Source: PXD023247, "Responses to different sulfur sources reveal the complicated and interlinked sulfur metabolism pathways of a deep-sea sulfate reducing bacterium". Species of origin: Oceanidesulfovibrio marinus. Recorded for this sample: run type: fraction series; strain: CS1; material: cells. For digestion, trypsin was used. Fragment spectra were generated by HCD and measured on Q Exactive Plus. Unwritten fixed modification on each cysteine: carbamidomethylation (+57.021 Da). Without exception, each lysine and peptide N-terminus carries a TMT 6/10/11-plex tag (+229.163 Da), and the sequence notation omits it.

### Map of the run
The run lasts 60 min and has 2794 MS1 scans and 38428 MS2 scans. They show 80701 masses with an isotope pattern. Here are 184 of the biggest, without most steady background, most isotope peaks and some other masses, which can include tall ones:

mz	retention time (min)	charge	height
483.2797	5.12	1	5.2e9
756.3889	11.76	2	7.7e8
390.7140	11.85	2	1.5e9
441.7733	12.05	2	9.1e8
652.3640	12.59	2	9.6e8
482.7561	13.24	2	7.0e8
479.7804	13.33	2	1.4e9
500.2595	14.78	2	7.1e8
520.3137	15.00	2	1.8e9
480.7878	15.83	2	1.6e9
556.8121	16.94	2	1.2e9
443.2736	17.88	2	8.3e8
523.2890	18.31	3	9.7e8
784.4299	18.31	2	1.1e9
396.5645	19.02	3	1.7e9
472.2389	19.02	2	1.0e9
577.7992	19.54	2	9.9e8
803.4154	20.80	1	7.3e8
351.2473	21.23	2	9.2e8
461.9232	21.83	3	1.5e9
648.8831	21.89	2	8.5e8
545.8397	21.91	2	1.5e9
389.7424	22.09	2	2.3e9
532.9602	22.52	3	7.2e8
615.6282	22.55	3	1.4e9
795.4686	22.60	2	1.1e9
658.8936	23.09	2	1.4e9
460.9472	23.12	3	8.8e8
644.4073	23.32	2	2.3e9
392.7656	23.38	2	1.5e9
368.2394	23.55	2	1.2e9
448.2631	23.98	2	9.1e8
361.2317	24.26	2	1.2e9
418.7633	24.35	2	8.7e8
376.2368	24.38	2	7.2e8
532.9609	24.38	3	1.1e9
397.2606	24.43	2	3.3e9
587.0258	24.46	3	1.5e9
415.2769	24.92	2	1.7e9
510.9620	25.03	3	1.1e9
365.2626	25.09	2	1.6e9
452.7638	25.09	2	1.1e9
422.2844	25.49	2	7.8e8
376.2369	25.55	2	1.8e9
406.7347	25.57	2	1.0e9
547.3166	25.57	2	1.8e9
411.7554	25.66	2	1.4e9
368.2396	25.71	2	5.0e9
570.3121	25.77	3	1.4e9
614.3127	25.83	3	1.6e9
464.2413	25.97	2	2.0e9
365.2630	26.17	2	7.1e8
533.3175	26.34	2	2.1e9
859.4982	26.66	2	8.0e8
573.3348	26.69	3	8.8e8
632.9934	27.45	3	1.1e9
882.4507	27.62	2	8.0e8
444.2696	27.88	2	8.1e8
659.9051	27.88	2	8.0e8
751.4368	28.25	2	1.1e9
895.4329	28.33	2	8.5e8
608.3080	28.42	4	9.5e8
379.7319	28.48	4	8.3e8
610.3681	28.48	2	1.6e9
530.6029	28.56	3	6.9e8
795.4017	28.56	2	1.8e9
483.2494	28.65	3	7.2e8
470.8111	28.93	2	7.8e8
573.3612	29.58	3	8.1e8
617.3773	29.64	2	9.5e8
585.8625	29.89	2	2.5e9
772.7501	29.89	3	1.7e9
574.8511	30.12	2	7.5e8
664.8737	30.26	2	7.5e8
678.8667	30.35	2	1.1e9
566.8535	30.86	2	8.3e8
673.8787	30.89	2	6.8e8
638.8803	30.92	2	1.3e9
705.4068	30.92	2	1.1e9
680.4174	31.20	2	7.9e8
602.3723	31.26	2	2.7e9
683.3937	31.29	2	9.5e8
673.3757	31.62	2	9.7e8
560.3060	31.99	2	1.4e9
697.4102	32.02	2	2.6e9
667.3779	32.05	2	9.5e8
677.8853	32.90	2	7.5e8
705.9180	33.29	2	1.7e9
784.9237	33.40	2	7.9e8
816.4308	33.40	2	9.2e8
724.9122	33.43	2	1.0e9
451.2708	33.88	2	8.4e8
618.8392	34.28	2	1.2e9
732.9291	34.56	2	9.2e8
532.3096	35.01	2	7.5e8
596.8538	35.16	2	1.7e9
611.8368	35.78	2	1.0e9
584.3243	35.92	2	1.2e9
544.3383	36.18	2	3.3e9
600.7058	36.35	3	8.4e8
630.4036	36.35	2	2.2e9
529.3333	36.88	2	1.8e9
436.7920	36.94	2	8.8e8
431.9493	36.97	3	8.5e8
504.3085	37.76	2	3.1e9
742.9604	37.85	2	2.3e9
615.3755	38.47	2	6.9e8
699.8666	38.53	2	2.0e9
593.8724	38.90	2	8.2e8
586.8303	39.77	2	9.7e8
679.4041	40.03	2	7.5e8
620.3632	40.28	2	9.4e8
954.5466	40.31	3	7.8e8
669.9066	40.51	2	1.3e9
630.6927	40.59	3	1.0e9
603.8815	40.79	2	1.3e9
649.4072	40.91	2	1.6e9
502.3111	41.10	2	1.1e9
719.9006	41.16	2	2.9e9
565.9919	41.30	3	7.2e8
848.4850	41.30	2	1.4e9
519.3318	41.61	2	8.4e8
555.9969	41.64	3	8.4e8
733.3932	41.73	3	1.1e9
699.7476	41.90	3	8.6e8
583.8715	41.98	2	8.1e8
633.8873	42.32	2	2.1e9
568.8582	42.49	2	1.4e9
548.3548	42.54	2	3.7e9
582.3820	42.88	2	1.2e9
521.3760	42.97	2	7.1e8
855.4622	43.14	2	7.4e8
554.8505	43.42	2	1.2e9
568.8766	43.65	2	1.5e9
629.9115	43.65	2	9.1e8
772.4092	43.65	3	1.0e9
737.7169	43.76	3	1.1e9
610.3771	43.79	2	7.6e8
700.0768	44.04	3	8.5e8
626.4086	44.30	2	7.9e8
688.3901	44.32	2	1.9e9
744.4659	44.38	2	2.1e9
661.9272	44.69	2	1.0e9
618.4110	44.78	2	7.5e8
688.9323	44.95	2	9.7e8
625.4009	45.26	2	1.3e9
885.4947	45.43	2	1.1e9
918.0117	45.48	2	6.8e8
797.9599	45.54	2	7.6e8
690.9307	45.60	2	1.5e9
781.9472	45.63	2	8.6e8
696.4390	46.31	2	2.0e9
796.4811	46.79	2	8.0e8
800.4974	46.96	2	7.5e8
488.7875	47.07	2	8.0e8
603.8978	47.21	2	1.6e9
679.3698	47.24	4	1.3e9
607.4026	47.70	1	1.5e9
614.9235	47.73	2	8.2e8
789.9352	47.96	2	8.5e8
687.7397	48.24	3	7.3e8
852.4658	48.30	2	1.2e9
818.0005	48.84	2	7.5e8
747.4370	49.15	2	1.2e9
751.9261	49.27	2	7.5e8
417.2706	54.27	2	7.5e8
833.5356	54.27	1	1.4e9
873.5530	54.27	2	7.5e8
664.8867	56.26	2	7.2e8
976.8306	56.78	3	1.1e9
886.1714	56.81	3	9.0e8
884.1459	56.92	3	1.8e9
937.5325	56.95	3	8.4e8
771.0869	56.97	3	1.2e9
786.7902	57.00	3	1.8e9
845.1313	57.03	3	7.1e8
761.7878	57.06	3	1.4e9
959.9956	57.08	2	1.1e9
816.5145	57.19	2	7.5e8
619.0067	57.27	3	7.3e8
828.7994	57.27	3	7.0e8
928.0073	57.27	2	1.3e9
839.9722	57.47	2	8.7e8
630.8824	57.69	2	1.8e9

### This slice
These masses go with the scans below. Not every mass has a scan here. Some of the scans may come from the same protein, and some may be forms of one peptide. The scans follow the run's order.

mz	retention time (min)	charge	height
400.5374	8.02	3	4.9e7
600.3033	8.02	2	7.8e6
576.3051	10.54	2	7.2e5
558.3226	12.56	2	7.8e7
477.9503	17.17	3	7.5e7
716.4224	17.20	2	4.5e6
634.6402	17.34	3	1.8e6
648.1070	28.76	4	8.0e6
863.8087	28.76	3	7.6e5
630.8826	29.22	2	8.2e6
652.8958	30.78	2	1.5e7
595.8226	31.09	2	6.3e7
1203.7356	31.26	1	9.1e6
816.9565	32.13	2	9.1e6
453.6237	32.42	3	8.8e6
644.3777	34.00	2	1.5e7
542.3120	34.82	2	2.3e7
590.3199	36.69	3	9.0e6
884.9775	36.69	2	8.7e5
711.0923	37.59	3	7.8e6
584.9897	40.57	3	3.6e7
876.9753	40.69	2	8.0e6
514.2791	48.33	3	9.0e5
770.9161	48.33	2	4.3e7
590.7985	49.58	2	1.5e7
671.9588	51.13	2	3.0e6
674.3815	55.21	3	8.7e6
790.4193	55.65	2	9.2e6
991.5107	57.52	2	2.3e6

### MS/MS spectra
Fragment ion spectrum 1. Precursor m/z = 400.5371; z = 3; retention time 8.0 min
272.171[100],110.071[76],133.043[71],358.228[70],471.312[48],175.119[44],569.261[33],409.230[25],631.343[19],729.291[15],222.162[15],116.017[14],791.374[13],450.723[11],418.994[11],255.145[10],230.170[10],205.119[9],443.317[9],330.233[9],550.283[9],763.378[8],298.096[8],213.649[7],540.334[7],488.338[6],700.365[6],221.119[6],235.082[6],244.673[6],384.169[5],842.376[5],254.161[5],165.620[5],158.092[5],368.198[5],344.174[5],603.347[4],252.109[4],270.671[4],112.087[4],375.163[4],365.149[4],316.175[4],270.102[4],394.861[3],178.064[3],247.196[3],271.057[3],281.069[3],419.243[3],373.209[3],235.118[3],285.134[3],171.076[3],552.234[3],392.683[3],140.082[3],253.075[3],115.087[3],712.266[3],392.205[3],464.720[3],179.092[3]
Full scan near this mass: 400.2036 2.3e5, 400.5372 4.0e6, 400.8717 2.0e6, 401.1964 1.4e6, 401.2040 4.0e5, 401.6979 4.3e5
What each peak is:
ion	m/z
y2+	272.171
Imm-H	110.071
Imm-C(cam)	133.043
b1+	358.228
b2+	471.312
y1+	175.119
y4+	569.261
y3+	409.230
b3+	631.343
y5+	729.291
b4+	791.374
y2-NH3+	255.145
intact tag	230.170
y3++	205.119
a2+	443.317
a1+	330.233
a4+	763.378
int. CH	298.096
y6+	842.376
y2-H2O+	254.161
y1-NH3+	158.092
a3+	603.347
Imm-R-NH3	112.087
y5++	365.149
int. CH-CO	270.102
precursor-NH3+++	394.861
int. HP	235.118
y4++	285.134
y4-NH3+	552.234
y5-NH3+	712.266
y3-NH3+	392.205
b5++	464.720
Proposed peptides: {"QICCHPR": "very high, 99%"}
Source protein: ATP-dependent helicase (DQK91_13335, A0A6P1ZEV6)

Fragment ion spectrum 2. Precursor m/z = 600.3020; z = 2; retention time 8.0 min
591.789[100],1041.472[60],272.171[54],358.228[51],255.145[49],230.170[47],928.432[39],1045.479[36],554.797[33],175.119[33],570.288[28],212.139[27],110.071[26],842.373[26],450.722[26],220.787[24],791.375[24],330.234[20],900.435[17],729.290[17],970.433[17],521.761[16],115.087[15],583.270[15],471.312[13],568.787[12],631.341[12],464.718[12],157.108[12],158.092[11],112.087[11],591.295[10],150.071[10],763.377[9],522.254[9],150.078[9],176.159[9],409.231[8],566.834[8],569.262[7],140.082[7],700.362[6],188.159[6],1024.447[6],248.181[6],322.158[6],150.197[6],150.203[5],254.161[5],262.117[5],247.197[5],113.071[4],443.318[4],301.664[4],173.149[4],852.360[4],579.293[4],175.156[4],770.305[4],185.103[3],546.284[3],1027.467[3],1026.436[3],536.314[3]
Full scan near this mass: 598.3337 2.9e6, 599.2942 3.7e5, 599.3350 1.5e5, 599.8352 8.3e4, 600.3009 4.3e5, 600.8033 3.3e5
Same neutral mass as scan 1, in a different charge state and at about the same time. The peaks in common include that scan's b4+, b5++, y1+, y2+, y3+, y4+, y5+ and y6+.
What each peak is:
ion	m/z
precursor-NH3++	591.789
y2+	272.171
b1+	358.228
y2-NH3+	255.145
intact tag	230.170
b5+	928.432
y1+	175.119
Imm-H	110.071
y6+	842.373
b4+	791.375
a1+	330.234
a5+	900.435
y5+	729.290
b2+	471.312
b3+	631.341
b5++	464.718
y1-H2O+	157.108
y1-NH3+	158.092
Imm-R-NH3	112.087
precursor-H2O++	591.295
a4+	763.377
y3+	409.231
y4+	569.262
y2-H2O+	254.161
a2+	443.318
Proposed peptides: {"QICCHPR": "very high, 99%"}
Source protein: ATP-dependent helicase (DQK91_13335, A0A6P1ZEV6)

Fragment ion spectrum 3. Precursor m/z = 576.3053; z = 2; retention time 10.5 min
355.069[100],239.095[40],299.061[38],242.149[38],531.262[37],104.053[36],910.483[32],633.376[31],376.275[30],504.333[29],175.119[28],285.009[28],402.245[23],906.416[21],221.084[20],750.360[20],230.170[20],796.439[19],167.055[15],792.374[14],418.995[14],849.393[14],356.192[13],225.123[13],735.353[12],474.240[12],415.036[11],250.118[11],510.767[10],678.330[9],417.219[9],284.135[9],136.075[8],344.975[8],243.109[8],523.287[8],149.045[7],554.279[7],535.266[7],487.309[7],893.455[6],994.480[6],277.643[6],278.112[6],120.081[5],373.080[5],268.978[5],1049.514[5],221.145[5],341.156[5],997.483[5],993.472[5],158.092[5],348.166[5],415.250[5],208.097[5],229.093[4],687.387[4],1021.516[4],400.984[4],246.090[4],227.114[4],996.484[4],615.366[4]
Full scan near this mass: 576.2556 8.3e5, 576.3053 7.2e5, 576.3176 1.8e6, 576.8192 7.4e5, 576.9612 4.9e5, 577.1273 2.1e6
What each peak is:
ion	m/z
y1+	175.119
y3+	402.245
b5+	750.360
intact tag	230.170
Imm-Y	136.075
y1-NH3+	158.092
b2+	415.250
Proposed peptides: {"NAYGDVQR": "high, 90%"}
Source protein: HTH merR-type domain-containing protein (DQK91_03845, A0A6P1ZL34)

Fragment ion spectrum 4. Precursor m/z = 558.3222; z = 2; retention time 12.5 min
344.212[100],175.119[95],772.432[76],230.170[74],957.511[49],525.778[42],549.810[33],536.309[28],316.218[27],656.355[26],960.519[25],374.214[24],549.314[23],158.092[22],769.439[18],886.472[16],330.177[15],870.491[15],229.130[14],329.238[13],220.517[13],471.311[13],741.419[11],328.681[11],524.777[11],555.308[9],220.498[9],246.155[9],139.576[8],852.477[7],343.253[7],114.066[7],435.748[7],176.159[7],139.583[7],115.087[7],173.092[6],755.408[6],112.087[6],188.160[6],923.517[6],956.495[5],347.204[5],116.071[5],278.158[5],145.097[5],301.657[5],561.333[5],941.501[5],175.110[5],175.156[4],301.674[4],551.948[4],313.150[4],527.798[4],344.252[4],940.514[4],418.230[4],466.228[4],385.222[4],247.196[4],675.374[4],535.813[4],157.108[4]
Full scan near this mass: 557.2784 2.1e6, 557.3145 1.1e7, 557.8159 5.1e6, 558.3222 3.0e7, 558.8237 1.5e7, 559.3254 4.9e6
What each peak is:
ion	m/z
b1+	344.212
y1+	175.119
y7+	772.432
intact tag	230.170
precursor-NH3++	549.810
a1+	316.218
b4+	656.355
precursor-H2O++	549.314
y1-NH3+	158.092
b5+	769.439
y3-NH3+	330.177
b6+	870.491
y2-NH3+	229.130
b3+	555.308
y2+	246.155
b6-H2O+	852.477
int. TA	173.092
y7-NH3+	755.408
Imm-R-NH3	112.087
b7-H2O+	923.517
y3+	347.204
int. TA-CO	145.097
y5+	561.333
int. PNT	313.150
y6+	675.374
y1-H2O+	157.108
Proposed peptides: {"NPNTITAR": "very high, 99%"}
Source protein: ATP-dependent helicase (DQK91_13335, A0A6P1ZEV6)

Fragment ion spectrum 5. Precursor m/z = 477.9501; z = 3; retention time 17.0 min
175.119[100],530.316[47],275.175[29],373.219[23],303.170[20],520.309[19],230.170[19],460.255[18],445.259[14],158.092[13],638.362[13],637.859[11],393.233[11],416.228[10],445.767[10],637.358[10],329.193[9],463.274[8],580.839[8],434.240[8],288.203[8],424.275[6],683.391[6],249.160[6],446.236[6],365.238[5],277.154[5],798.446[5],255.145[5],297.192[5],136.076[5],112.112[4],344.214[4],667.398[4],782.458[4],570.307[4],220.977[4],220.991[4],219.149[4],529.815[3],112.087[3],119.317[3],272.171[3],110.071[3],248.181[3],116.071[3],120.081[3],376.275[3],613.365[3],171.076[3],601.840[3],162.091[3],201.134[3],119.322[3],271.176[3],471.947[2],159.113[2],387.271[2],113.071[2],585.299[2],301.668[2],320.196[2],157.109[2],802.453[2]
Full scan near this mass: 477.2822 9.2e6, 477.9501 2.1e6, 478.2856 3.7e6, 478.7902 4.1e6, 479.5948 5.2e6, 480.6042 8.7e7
What each peak is:
ion	m/z
y1+	175.119
b5++	530.316
y3+	373.219
y7++	520.309
intact tag	230.170
y1-NH3+	158.092
b1+	393.233
b6++	580.839
b3++	424.275
a1+	365.238
y2-NH3+	255.145
Imm-Y	136.076
int. PKPD	667.398
Imm-R-NH3	112.087
y2+	272.171
precursor-H2O+++	471.947
y5+	585.299
y1-H2O+	157.109
Proposed peptides: {"YPKPDTPR": "high, 95%"}
Source protein: Histidinol-phosphate aminotransferase (hisC, A0ABX6NED2)

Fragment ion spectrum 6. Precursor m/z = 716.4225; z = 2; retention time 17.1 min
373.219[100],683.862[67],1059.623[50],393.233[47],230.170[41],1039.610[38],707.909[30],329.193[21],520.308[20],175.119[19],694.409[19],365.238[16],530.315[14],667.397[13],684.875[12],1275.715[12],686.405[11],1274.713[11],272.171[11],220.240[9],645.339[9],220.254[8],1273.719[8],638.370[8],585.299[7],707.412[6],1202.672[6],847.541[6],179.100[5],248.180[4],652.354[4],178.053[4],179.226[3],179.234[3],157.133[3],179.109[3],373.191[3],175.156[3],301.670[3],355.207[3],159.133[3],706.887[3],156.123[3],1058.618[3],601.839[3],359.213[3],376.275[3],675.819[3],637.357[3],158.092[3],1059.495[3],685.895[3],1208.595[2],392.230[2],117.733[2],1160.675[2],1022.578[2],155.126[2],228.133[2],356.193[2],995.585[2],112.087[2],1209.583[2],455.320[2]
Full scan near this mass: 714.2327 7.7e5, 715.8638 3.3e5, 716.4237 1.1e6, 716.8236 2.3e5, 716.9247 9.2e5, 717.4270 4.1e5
The same neutral mass as scan 5, in a different charge state and at about the same time. The peaks in common include scan 5's b1+, b5++, y1+, y2+, y3+, y5+ and y7++.
What each peak is:
ion	m/z
y3+	373.219
b5+	1059.623
b1+	393.233
intact tag	230.170
y7+	1039.610
precursor-NH3++	707.909
y7++	520.308
y1+	175.119
a1+	365.238
b5++	530.315
int. PKPD	667.397
y2+	272.171
y5+	585.299
precursor-H2O++	707.412
b3+	847.541
y3-H2O+	355.207
y1-NH3+	158.092
b6+	1160.675
y7-NH3+	1022.578
y3-NH3+	356.193
Imm-R-NH3	112.087
int. PK	455.320
Proposed peptides: {"YPKPDTPR": "very high, 98%"}
Source protein: Histidinol-phosphate aminotransferase (hisC, A0ABX6NED2)

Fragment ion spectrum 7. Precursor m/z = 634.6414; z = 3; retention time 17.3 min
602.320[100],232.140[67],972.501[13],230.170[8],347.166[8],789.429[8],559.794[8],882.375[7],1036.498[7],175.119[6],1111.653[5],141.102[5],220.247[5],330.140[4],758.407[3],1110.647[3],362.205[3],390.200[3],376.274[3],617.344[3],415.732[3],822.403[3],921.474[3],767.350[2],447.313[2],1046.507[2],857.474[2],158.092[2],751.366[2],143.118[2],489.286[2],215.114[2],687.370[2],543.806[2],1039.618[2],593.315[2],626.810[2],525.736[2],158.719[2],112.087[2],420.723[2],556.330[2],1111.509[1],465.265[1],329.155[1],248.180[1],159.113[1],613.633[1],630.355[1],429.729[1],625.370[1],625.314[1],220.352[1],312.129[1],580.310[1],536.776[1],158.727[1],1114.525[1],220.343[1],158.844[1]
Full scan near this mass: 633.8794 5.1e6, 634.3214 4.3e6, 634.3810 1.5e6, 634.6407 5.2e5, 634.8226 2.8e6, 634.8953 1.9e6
What each peak is:
ion	m/z
intact tag	230.170
y1+	175.119
b4+	617.344
y6+	767.350
y1-NH3+	158.092
b3+	489.286
y9-NH3++	525.736
Imm-R-NH3	112.087
Proposed peptides: {"SATQAM(ox)SVNGCEFVR": "high, 90%"}
Source protein: Rap1a immunity protein domain-containing protein (E8L03_08585, A0ABX6NEF2)

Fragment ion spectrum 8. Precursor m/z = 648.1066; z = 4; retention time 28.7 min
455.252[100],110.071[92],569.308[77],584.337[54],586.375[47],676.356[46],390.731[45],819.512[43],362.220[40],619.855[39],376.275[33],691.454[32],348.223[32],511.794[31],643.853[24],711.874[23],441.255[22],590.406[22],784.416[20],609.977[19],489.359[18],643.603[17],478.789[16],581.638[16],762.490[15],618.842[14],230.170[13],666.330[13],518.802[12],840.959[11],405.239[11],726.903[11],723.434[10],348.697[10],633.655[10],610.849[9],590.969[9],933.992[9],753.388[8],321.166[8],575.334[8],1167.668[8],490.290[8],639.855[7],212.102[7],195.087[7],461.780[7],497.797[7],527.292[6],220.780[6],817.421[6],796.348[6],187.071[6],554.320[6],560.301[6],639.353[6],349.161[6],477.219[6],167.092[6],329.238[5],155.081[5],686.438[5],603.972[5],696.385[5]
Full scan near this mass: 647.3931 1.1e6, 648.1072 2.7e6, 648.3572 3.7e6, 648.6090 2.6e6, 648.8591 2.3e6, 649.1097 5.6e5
What each peak is:
ion	m/z
b7++	455.252
Imm-H	110.071
b9++	569.308
y10++	584.337
b4+	586.375
b11++	676.356
b6++	390.731
y6+	819.512
b5++	362.220
y11++	619.855
y1+	376.275
y4+	691.454
b8++	511.794
precursor-NH3++++	643.853
b12++	711.874
y3+	590.406
y14++	784.416
b17+++	609.977
y2+	489.359
precursor-H2O++++	643.603
y7++	478.789
y5+	762.490
b10++	618.842
intact tag	230.170
y15++	840.959
y13++	726.903
b5+	723.434
b18+++	633.655
y11-H2O++	610.849
b16+++	590.969
y17++	933.992
y10-H2O++	575.334
y10+	1167.668
int. PGG	212.102
int. GH	195.087
y9-NH3++	527.292
b15++	817.421
int. GE	187.071
b9-H2O++	560.301
int. PGGH	349.161
int. PGGHGA	477.219
int. GH-CO	167.092
b1+	329.238
int. PG	155.081
Proposed peptides: {"VVTGHGELDVDAPGGHGATTLK": "very high, 99%"}
Source protein: ABC-type uncharacterized transport system domain-containing protein (E8L03_16260, A0ABX6NJS9)

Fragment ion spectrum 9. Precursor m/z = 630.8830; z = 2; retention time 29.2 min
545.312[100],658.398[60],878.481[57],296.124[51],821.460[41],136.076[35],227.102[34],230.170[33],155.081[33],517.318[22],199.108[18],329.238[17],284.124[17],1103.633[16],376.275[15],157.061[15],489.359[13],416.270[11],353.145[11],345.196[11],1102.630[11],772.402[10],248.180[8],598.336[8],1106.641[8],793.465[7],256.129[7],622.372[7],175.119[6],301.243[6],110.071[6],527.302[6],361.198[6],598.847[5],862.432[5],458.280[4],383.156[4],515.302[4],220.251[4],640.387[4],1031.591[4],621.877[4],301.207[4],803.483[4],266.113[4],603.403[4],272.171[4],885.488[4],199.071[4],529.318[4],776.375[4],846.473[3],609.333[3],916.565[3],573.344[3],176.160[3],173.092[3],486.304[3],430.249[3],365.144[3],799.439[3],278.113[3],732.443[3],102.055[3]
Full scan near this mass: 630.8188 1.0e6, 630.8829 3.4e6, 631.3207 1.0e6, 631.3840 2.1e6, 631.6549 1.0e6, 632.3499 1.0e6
What each peak is:
ion	m/z
intact tag	230.170
y1+	376.275
y2+	489.359
b1+	345.196
b5+	772.402
precursor-NH3++	622.372
b2+	458.280
precursor-H2O++	621.877
y5+	803.483
y3+	603.403
b6+	885.488
b3+	529.318
y6+	916.565
y4+	732.443
Imm-E	102.055
Proposed peptides: {"DIAENLK": "high, 90%"}
Source protein: Protein translocase subunit SecY (secY, A0A6P1ZH25)

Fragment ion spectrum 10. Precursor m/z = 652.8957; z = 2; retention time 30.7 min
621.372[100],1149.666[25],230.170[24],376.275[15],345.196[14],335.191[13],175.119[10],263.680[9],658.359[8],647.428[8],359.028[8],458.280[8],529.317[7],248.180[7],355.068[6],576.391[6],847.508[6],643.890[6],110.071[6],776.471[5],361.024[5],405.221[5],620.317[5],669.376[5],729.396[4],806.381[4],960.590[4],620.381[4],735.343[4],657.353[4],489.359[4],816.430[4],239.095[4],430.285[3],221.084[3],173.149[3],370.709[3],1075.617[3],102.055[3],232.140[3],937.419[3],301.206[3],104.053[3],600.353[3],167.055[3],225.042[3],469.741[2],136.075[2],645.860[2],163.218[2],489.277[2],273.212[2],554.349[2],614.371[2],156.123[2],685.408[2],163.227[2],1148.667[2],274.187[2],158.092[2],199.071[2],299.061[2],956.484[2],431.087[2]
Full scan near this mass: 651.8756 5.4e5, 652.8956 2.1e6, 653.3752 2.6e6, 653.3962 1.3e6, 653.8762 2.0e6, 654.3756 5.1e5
What each peak is:
ion	m/z
intact tag	230.170
y1+	376.275
b1+	345.196
b4+	658.359
y4+	647.428
b2+	458.280
b3+	529.317
y3+	576.391
y6+	847.508
precursor-H2O++	643.890
y5+	776.471
b5+	729.396
y7+	960.590
a2+	430.285
Imm-E	102.055
Proposed peptides: {"DIAEATVK": "very high, 99%"}
Source protein: HTH merR-type domain-containing protein (DQK91_03845, A0A6P1ZL34)

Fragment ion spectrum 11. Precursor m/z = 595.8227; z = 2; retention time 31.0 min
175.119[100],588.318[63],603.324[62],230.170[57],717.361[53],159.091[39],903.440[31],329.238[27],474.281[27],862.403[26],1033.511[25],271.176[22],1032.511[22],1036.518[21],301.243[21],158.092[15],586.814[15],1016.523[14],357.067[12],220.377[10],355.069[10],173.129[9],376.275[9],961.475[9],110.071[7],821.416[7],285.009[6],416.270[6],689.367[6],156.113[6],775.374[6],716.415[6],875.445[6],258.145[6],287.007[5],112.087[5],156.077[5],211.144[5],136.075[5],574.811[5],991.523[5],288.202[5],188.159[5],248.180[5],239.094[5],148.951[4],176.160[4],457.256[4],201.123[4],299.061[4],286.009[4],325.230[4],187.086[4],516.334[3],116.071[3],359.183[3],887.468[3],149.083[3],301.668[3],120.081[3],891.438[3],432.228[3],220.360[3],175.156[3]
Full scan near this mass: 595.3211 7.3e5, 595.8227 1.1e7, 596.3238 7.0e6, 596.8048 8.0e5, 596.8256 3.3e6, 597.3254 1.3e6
What each peak is:
ion	m/z
y1+	175.119
b4+	588.318
y4+	603.324
intact tag	230.170
b5+	717.361
Imm-W	159.091
b6+	903.440
b1+	329.238
y3+	474.281
y7+	862.403
y2-NH3+	271.176
a1+	301.243
y1-NH3+	158.092
precursor-H2O++	586.814
b7+	1016.523
b2+	416.270
a5+	689.367
y6+	775.374
a6+	875.445
Imm-R-NH3	112.087
y2+	288.202
y3-NH3+	457.256
Proposed peptides: {"VSGDEWLR": "very high, 99%"}
Source protein: Aminodeoxyfutalosine synthase (mqnE, A0ABX6NH75)

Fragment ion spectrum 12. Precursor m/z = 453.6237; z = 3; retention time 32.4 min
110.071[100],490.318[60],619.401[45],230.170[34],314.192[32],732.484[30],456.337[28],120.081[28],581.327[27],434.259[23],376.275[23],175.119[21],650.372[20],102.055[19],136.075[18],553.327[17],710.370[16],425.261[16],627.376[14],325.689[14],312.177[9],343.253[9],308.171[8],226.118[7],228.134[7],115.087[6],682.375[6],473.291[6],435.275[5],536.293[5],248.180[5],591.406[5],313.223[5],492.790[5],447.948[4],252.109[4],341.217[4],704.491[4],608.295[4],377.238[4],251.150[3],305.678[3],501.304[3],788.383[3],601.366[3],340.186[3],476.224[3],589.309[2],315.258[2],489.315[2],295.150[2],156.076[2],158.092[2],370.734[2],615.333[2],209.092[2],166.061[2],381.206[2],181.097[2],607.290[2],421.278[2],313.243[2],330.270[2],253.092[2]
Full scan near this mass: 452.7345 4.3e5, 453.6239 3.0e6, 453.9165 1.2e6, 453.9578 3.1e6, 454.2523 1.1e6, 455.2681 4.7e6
What each peak is:
ion	m/z
Imm-H	110.071
y2+	490.318
b3+	619.401
intact tag	230.170
y3++	314.192
b4+	732.484
b2+	456.337
y1+	376.275
Imm-Y	136.075
y3+	627.376
b1+	343.253
y2-NH3+	473.291
b5++	435.275
a3+	591.406
precursor-NH3+++	447.948
int. HN	252.109
a4+	704.491
int. LH	251.150
y3-NH3++	305.678
a1+	315.258
y4++	370.734
Proposed peptides: {"LLYLHNK": "very high, 99%"}
Source protein: ATP-dependent helicase (DQK91_13335, A0A6P1ZEV6)

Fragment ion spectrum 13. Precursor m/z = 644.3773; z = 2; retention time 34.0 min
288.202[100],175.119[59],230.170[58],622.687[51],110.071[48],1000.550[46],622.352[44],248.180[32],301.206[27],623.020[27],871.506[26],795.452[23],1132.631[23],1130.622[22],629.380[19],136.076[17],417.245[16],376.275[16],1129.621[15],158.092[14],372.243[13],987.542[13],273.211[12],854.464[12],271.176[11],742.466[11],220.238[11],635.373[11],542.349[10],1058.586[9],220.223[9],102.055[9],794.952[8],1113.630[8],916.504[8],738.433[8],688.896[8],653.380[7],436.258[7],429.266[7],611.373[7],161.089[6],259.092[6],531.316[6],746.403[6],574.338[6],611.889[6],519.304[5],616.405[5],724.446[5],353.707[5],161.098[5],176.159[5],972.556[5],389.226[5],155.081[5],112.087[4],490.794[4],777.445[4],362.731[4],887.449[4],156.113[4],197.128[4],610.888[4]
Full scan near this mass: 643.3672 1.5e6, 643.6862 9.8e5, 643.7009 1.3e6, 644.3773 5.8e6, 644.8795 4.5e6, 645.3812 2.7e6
What each peak is:
ion	m/z
y2+	288.202
y1+	175.119
intact tag	230.170
b8+	1000.550
b1+	301.206
b7+	871.506
b5+	629.380
y3+	417.245
y1-NH3+	158.092
b2+	372.243
y9+	987.542
a1+	273.211
y2-NH3+	271.176
b6+	742.466
precursor-H2O++	635.373
b4+	542.349
Imm-E	102.055
b9+	1113.630
y8+	916.504
b3+	429.266
b5-H2O+	611.373
int. EE	259.092
y6+	746.403
a8+	972.556
Imm-R-NH3	112.087
Proposed peptides: {"AAGLSIEEIR": "very high, 99%"}
Source protein: Histidinol-phosphate aminotransferase (hisC, A0ABX6NED2)

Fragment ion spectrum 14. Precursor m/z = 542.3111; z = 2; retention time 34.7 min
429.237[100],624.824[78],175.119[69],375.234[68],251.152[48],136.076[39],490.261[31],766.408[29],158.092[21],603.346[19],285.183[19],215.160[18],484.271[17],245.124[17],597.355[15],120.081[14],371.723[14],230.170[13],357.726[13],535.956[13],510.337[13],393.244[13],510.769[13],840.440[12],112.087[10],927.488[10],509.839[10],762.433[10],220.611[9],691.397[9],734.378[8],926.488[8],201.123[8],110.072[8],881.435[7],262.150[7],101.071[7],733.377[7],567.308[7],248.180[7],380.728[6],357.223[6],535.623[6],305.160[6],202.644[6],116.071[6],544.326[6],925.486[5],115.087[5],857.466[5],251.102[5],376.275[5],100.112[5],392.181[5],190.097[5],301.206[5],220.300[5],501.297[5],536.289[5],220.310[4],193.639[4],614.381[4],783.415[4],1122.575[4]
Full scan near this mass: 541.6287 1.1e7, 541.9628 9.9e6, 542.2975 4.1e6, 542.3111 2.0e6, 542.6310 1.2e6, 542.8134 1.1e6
What each peak is:
ion	m/z
y1+	175.119
y1-NH3+	158.092
Imm-F	120.081
intact tag	230.170
Imm-R-NH3	112.087
b6+	762.433
b5+	691.397
y2-NH3+	305.160
b4+	544.326
b1+	301.206
y7+	783.415
Proposed peptides: {"ASVGFAFR": "moderate, 75%", "AGVSAFFR": "very low, 5%"}
The fragments do not clearly separate these candidates.
Source protein: Histidinol-phosphate aminotransferase (hisC, A0ABX6NED2), if the peptide is right

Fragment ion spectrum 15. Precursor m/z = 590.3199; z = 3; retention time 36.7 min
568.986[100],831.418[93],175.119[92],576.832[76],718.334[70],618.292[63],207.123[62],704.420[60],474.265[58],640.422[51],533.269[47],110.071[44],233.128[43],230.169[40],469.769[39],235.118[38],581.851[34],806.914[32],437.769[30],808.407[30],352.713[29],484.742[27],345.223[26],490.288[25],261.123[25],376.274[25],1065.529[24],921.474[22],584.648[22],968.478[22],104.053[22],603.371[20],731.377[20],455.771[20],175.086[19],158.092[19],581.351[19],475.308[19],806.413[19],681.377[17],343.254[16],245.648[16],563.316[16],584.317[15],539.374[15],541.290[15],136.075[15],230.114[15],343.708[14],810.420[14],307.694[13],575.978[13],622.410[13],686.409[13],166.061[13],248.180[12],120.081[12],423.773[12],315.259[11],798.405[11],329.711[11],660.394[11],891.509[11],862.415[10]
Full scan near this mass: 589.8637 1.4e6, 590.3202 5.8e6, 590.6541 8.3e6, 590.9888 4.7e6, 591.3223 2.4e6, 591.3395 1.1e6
What each peak is:
ion	m/z
precursor-CH4SO+++	568.986
y7+	831.418
y1+	175.119
y6+	718.334
int. PH-CO	207.123
b4+	704.420
y4+	474.265
b4-CH4SO+	640.422
y9++	533.269
Imm-H	110.071
intact tag	230.169
b6++	469.769
int. PH	235.118
y8++	484.742
y3+	345.223
b2+	490.288
y9+	1065.529
precursor-NH3+++	584.648
y8+	968.478
Imm-M	104.053
b3+	603.371
y1-NH3+	158.092
b1+	343.254
precursor-H2O+++	584.317
b3-CH4SO+	539.374
b4-H2O+	686.409
a1+	315.259
Proposed peptides: {"LM(ox)LTPHLEDEGLR": "very high, 99%"}
Source protein: ATP-dependent helicase (DQK91_13335, A0A6P1ZEV6)

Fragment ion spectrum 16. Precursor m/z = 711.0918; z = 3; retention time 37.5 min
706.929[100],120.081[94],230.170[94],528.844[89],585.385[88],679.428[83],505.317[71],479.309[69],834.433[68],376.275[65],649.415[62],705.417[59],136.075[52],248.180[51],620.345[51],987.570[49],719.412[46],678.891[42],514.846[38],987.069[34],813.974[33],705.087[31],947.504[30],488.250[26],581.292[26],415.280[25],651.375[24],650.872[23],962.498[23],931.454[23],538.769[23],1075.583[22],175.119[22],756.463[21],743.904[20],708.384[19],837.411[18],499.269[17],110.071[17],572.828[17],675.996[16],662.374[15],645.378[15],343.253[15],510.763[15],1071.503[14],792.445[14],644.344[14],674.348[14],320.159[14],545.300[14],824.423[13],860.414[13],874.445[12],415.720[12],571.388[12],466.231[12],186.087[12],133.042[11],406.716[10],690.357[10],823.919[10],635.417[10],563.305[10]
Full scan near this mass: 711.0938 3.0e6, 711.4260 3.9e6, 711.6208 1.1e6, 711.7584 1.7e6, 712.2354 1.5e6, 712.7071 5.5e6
What each peak is:
ion	m/z
b8++	706.929
intact tag	230.170
b5++	528.844
b6++	585.385
y2+	505.317
b4++	479.309
y5+	834.433
y1+	376.275
b7++	649.415
precursor-NH3+++	705.417
y3+	620.345
y4+	719.412
b10++	813.974
precursor-H2O+++	705.087
b3++	415.280
y6+	962.498
y7+	1075.583
b9++	756.463
b1+	343.253
Proposed peptides: {"LKEQVLQDVDEK": "very high, 99%"}
Source protein: ATP-dependent helicase (DQK91_13335, A0A6P1ZEV6)

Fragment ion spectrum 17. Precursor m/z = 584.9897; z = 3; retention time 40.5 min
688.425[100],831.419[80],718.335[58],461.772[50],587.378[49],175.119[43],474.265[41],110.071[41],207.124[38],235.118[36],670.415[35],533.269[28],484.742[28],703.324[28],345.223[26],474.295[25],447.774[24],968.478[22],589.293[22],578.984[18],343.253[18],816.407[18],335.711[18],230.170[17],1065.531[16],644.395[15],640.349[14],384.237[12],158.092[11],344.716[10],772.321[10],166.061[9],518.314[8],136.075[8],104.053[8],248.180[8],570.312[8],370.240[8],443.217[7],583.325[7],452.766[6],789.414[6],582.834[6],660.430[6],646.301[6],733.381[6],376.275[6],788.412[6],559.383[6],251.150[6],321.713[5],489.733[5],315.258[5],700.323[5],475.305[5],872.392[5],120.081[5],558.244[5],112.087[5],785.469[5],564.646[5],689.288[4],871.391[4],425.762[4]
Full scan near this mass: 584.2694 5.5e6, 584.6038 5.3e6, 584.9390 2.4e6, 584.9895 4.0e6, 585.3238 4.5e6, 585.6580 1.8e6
Compared with scan 15, the neutral mass is about 15.99 Da lighter. Recurring here: scan 15's y3+, y4+, y6+, y7+, y8+, y8++, y9+ and y9++. Moved by the same mass, divided by the ion's charge: scan 15's b2+ to 474.295, b3+ to 587.378, b4+ to 688.425, b6++ to 461.772.
What each peak is:
ion	m/z
b4+	688.425
y7+	831.419
y6+	718.335
b6++	461.772
b3+	587.378
y1+	175.119
y4+	474.265
Imm-H	110.071
int. PH-CO	207.124
int. PH	235.118
b4-H2O+	670.415
y9++	533.269
y8++	484.742
y3+	345.223
b2+	474.295
y8+	968.478
y5+	589.293
precursor-H2O+++	578.984
b1+	343.253
intact tag	230.170
y9+	1065.531
b9++	640.349
y1-NH3+	158.092
b7++	518.314
Imm-M	104.053
b6-H2O++	452.766
b8++	582.834
a4+	660.430
b11++	733.381
a3+	559.383
int. HL	251.150
a1+	315.258
y6-H2O+	700.323
Imm-R-NH3	112.087
Proposed peptides: {"LMLTPHLEDEGLR": "very high, 99%"}
Source protein: ATP-dependent helicase (DQK91_13335, A0A6P1ZEV6)
Another precursor seems to contribute: DWDGIVMM(ox)DMHR (3+, m/z 584.27): y3+ 443.217, y4+ 558.244, b3+ 646.301, b4+ 703.324, b5+ 816.407

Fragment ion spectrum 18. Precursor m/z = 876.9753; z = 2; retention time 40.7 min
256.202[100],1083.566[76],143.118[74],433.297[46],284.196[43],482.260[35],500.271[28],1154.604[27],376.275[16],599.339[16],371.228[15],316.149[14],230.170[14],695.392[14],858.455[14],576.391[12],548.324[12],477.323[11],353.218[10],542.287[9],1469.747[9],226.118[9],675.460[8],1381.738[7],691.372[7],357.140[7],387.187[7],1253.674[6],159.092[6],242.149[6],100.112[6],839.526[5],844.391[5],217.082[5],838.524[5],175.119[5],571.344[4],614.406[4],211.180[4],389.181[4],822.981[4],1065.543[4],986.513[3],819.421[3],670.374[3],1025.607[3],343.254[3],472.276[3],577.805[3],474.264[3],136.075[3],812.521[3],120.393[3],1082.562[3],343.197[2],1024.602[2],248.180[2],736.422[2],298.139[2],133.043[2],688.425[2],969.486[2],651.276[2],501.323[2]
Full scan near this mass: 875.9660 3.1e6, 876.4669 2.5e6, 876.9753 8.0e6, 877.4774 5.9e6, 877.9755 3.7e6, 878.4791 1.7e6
The same neutral mass as scan 17, at another charge and at about the same time. Recurring here: scan 17's b1+, b4+, y1+ and y4+.
What each peak is:
ion	m/z
intact tag	230.170
y1+	175.119
b1+	343.254
y4+	474.264
b4+	688.425
Proposed peptides: {"LMLTPHLEDEGLR": "low, 50%"}
Source protein: ATP-dependent helicase (DQK91_13335, A0A6P1ZEV6), if the peptide is right

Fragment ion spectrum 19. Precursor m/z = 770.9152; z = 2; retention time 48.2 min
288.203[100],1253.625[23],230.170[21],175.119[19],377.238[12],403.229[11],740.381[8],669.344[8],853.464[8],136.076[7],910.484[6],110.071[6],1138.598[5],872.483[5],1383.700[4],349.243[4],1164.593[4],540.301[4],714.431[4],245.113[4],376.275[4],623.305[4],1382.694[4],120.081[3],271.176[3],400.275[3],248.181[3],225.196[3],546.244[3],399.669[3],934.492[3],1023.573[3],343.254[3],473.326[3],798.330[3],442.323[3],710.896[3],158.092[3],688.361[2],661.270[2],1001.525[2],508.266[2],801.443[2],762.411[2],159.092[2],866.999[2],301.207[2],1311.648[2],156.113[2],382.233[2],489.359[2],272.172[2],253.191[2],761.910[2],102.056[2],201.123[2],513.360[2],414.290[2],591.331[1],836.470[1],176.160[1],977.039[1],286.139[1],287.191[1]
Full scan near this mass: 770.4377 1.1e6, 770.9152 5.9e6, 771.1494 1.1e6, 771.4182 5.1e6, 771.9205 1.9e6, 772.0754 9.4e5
What each peak is:
ion	m/z
y2+	288.203
b9+	1253.625
intact tag	230.170
y1+	175.119
b1+	377.238
y3+	403.229
b4+	740.381
b3+	669.344
b5+	853.464
Imm-Y	136.076
b6+	910.484
b8+	1138.598
y8+	872.483
a1+	349.243
y10+	1164.593
b2+	540.301
Imm-F	120.081
y2-NH3+	271.176
b7+	1023.573
y1-NH3+	158.092
y6+	688.361
y9+	1001.525
y7+	801.443
precursor-H2O++ isotope	762.411
precursor-H2O++	761.910
Imm-E	102.056
int. GID	286.139
Proposed peptides: {"FYEALGIDDIR": "very high, 99%"}
Source protein: Aminodeoxyfutalosine synthase (mqnE, A0ABX6NH75)

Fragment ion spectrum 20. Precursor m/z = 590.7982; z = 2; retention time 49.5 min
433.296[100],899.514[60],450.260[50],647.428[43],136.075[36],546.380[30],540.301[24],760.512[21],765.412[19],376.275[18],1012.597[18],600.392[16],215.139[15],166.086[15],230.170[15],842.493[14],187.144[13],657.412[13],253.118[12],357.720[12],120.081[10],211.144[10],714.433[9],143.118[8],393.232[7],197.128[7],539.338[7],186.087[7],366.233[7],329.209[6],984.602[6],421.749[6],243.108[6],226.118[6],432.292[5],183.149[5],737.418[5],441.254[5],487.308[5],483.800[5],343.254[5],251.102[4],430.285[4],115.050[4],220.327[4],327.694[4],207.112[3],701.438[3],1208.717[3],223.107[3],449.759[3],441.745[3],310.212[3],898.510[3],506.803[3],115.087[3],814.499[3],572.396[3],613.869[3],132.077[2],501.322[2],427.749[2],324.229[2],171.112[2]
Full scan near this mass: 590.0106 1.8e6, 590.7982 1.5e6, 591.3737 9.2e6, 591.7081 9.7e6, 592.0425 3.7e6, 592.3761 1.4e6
What each peak is: none
Proposed peptides: unidentified
Several fragments fit a peptide of similar m/z: LSGLGGQGIITLGK (3+, m/z 591.37): y1+ 376.275, b2+ 430.285, y2+ 433.296, b3+ 487.308, y3+ 546.380, b4+ 600.392, y4+ 647.428, b5+ 657.412, b6+ 714.433, y5+ 760.512, b7+ 842.493, b8+ 899.514, b9+ 1012.597

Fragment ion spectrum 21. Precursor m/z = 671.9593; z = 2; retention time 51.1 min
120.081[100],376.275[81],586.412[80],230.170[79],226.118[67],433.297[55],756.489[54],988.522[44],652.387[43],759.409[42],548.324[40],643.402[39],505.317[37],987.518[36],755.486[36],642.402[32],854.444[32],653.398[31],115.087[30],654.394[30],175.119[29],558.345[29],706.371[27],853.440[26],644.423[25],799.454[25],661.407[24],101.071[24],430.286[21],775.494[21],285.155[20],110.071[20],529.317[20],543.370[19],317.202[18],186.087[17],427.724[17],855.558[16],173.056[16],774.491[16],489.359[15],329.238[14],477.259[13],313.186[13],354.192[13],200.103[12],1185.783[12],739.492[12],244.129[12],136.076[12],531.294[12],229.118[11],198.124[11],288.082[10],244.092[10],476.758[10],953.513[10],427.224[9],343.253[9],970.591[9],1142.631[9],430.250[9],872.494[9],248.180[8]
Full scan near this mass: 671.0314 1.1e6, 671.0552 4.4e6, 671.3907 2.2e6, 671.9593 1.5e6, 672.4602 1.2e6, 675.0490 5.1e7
What each peak is:
ion	m/z
y1+	376.275
y3+	586.412
intact tag	230.170
b4+	644.423
b2+	430.286
b3+	543.370
b1+	317.202
y2+	489.359
b5-H2O+	739.492
Proposed peptides: {"SILTIPLK": "very high, 99%"}
Source protein: HD domain-containing protein (DQK91_01780, A0A6P1ZM41)
Another precursor seems to contribute: AETLDIDPQFFEK (3+, m/z 671.03): b2+ 430.250, y2+ 505.317, b3+ 531.294, y3+ 652.387, b5+ 759.409, y4+ 799.454, b6+ 872.494, b7+ 987.518

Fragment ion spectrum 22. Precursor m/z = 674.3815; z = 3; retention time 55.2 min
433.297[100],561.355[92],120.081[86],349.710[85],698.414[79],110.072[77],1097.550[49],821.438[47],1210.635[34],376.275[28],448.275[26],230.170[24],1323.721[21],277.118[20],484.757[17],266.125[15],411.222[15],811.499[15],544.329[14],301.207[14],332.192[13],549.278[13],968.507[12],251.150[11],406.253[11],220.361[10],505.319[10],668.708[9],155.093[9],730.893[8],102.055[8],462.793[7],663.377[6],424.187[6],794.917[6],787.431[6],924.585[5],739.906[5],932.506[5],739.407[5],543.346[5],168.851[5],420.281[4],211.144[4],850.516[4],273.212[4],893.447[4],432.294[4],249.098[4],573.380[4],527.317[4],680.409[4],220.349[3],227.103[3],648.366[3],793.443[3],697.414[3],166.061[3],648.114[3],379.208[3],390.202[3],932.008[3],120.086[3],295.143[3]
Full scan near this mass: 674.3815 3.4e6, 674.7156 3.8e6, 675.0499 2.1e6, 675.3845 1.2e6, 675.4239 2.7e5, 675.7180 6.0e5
What each peak is:
ion	m/z
y2+	433.297
y3+	561.355
Imm-F	120.081
y4++	349.710
y4+	698.414
Imm-H	110.072
b7+	1097.550
b5+	821.438
b8+	1210.635
y1+	376.275
b2+	448.275
intact tag	230.170
b9+	1323.721
int. EF	277.118
int. HQ	266.125
y5+	811.499
y3-NH3+	544.329
b1+	301.207
b6+	968.507
int. IH	251.150
y5++	406.253
precursor-NH3+++	668.708
b10++	730.893
Imm-E	102.055
y6++	462.793
int. EFF	424.187
b11++	794.917
y11++	787.431
y6+	924.585
y3-H2O+	543.346
a2+	420.281
a1+	273.212
y7++	527.317
int. PE	227.103
a5+	793.443
int. IHQ	379.208
int. FEL	390.202
int. FF	295.143
Proposed peptides: {"AFPEFFELIHQGK": "very high, 99%"}
Source protein: HTH merR-type domain-containing protein (DQK91_03845, A0A6P1ZL34)

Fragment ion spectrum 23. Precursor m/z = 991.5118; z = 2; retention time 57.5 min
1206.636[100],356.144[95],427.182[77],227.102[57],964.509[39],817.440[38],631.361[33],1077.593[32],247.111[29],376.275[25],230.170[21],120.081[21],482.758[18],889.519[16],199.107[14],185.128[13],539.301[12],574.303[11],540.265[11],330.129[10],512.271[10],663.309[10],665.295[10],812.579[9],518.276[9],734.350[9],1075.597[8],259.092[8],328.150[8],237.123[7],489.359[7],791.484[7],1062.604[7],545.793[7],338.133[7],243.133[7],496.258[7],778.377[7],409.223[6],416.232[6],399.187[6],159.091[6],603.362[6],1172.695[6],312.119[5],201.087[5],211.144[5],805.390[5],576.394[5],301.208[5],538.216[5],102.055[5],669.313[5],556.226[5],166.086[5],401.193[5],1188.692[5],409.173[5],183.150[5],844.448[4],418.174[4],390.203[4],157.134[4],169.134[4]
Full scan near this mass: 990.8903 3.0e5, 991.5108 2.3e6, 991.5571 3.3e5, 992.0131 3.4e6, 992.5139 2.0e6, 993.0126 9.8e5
What each peak is:
ion	m/z
b8+	1206.636
int. EPE	356.144
int. PEEA	427.182
b6+	964.509
b5+	817.440
b4+	631.361
b7+	1077.593
intact tag	230.170
Imm-F	120.081
int. PEEAI	540.265
int. EEA	330.129
b3+	518.276
y2+	237.123
int. EPE-H2O	338.133
Imm-W	159.091
a4+	603.362
int. EEA-H2O	312.119
Imm-E	102.055
y1+	166.086
int. FLE	390.203
Proposed peptides: {"SNSIWFLEPEEAIAF": "very high, 99%"}
Source protein: ATP-dependent helicase (DQK91_13335, A0A6P1ZEV6)

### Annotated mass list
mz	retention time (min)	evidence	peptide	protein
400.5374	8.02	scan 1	QICCHPR	ATP-dependent helicase (A0A6P1ZEV6)
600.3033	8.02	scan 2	QICCHPR	ATP-dependent helicase (A0A6P1ZEV6)
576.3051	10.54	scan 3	NAYGDVQR	HTH merR-type domain-containing protein (A0A6P1ZL34)
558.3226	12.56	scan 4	NPNTITAR	ATP-dependent helicase (A0A6P1ZEV6)
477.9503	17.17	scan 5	YPKPDTPR	hisC
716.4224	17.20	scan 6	YPKPDTPR	hisC
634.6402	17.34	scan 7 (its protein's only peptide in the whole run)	SATQAM(ox)SVNGCEFVR	Rap1a immunity protein domain-containing protein (A0ABX6NEF2) (rests on one peptide)
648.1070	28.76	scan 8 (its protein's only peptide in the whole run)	VVTGHGELDVDAPGGHGATTLK	ABC-type uncharacterized transport system domain-containing protein (A0ABX6NJS9) (rests on one peptide)
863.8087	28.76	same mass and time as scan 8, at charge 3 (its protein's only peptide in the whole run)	VVTGHGELDVDAPGGHGATTLK	ABC-type uncharacterized transport system domain-containing protein (A0ABX6NJS9) (rests on one peptide)
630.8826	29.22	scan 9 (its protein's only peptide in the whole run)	DIAENLK	secY (rests on one peptide)
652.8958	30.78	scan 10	DIAEATVK	HTH merR-type domain-containing protein (A0A6P1ZL34)
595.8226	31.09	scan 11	VSGDEWLR	mqnE
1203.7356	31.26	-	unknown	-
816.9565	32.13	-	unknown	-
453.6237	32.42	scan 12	LLYLHNK	ATP-dependent helicase (A0A6P1ZEV6)
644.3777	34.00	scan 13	AAGLSIEEIR	hisC
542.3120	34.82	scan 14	ASVGFAFR (uncertain)	hisC, if the peptide is right
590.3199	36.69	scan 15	LM(ox)LTPHLEDEGLR	ATP-dependent helicase (A0A6P1ZEV6)
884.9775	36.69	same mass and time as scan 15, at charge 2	LM(ox)LTPHLEDEGLR	ATP-dependent helicase (A0A6P1ZEV6)
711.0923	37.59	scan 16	LKEQVLQDVDEK	ATP-dependent helicase (A0A6P1ZEV6)
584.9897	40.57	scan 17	LMLTPHLEDEGLR	ATP-dependent helicase (A0A6P1ZEV6)
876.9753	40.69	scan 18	LMLTPHLEDEGLR (uncertain)	ATP-dependent helicase (A0A6P1ZEV6), if the peptide is right
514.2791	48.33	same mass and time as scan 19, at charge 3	FYEALGIDDIR	mqnE
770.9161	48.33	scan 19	FYEALGIDDIR	mqnE
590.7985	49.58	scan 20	unknown	-
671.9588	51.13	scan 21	SILTIPLK	HD domain-containing protein (A0A6P1ZM41)
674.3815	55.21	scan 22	AFPEFFELIHQGK	HTH merR-type domain-containing protein (A0A6P1ZL34)
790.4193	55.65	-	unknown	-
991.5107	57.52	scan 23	SNSIWFLEPEEAIAF	ATP-dependent helicase (A0A6P1ZEV6)

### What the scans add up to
- Scans 1, 2, 4, 12, 15, 16, 17 and 23: 6 peptides of ATP-dependent helicase (DQK91_13335, A0A6P1ZEV6). These scans cover residues 248-260, 432-446, 646-652, 736-743, 852-863 and 881-887 of its 1069 residues. Scan 18 may belong here too.
- Scans 3, 10 and 22: 3 peptides of HTH merR-type domain-containing protein (DQK91_03845, A0A6P1ZL34). These scans cover residues 16-23, 28-40 and 220-227 of its 456 residues.
- Scans 5, 6 and 13: 2 peptides of Histidinol-phosphate aminotransferase (hisC, A0ABX6NED2). These scans cover residues 25-34 and 72-79 of its 377 residues. Scan 14 may belong here too.
- Scans 11 and 19: 2 peptides of Aminodeoxyfutalosine synthase (mqnE, A0ABX6NH75). These scans cover residues 6-16 and 197-204 of its 374 residues.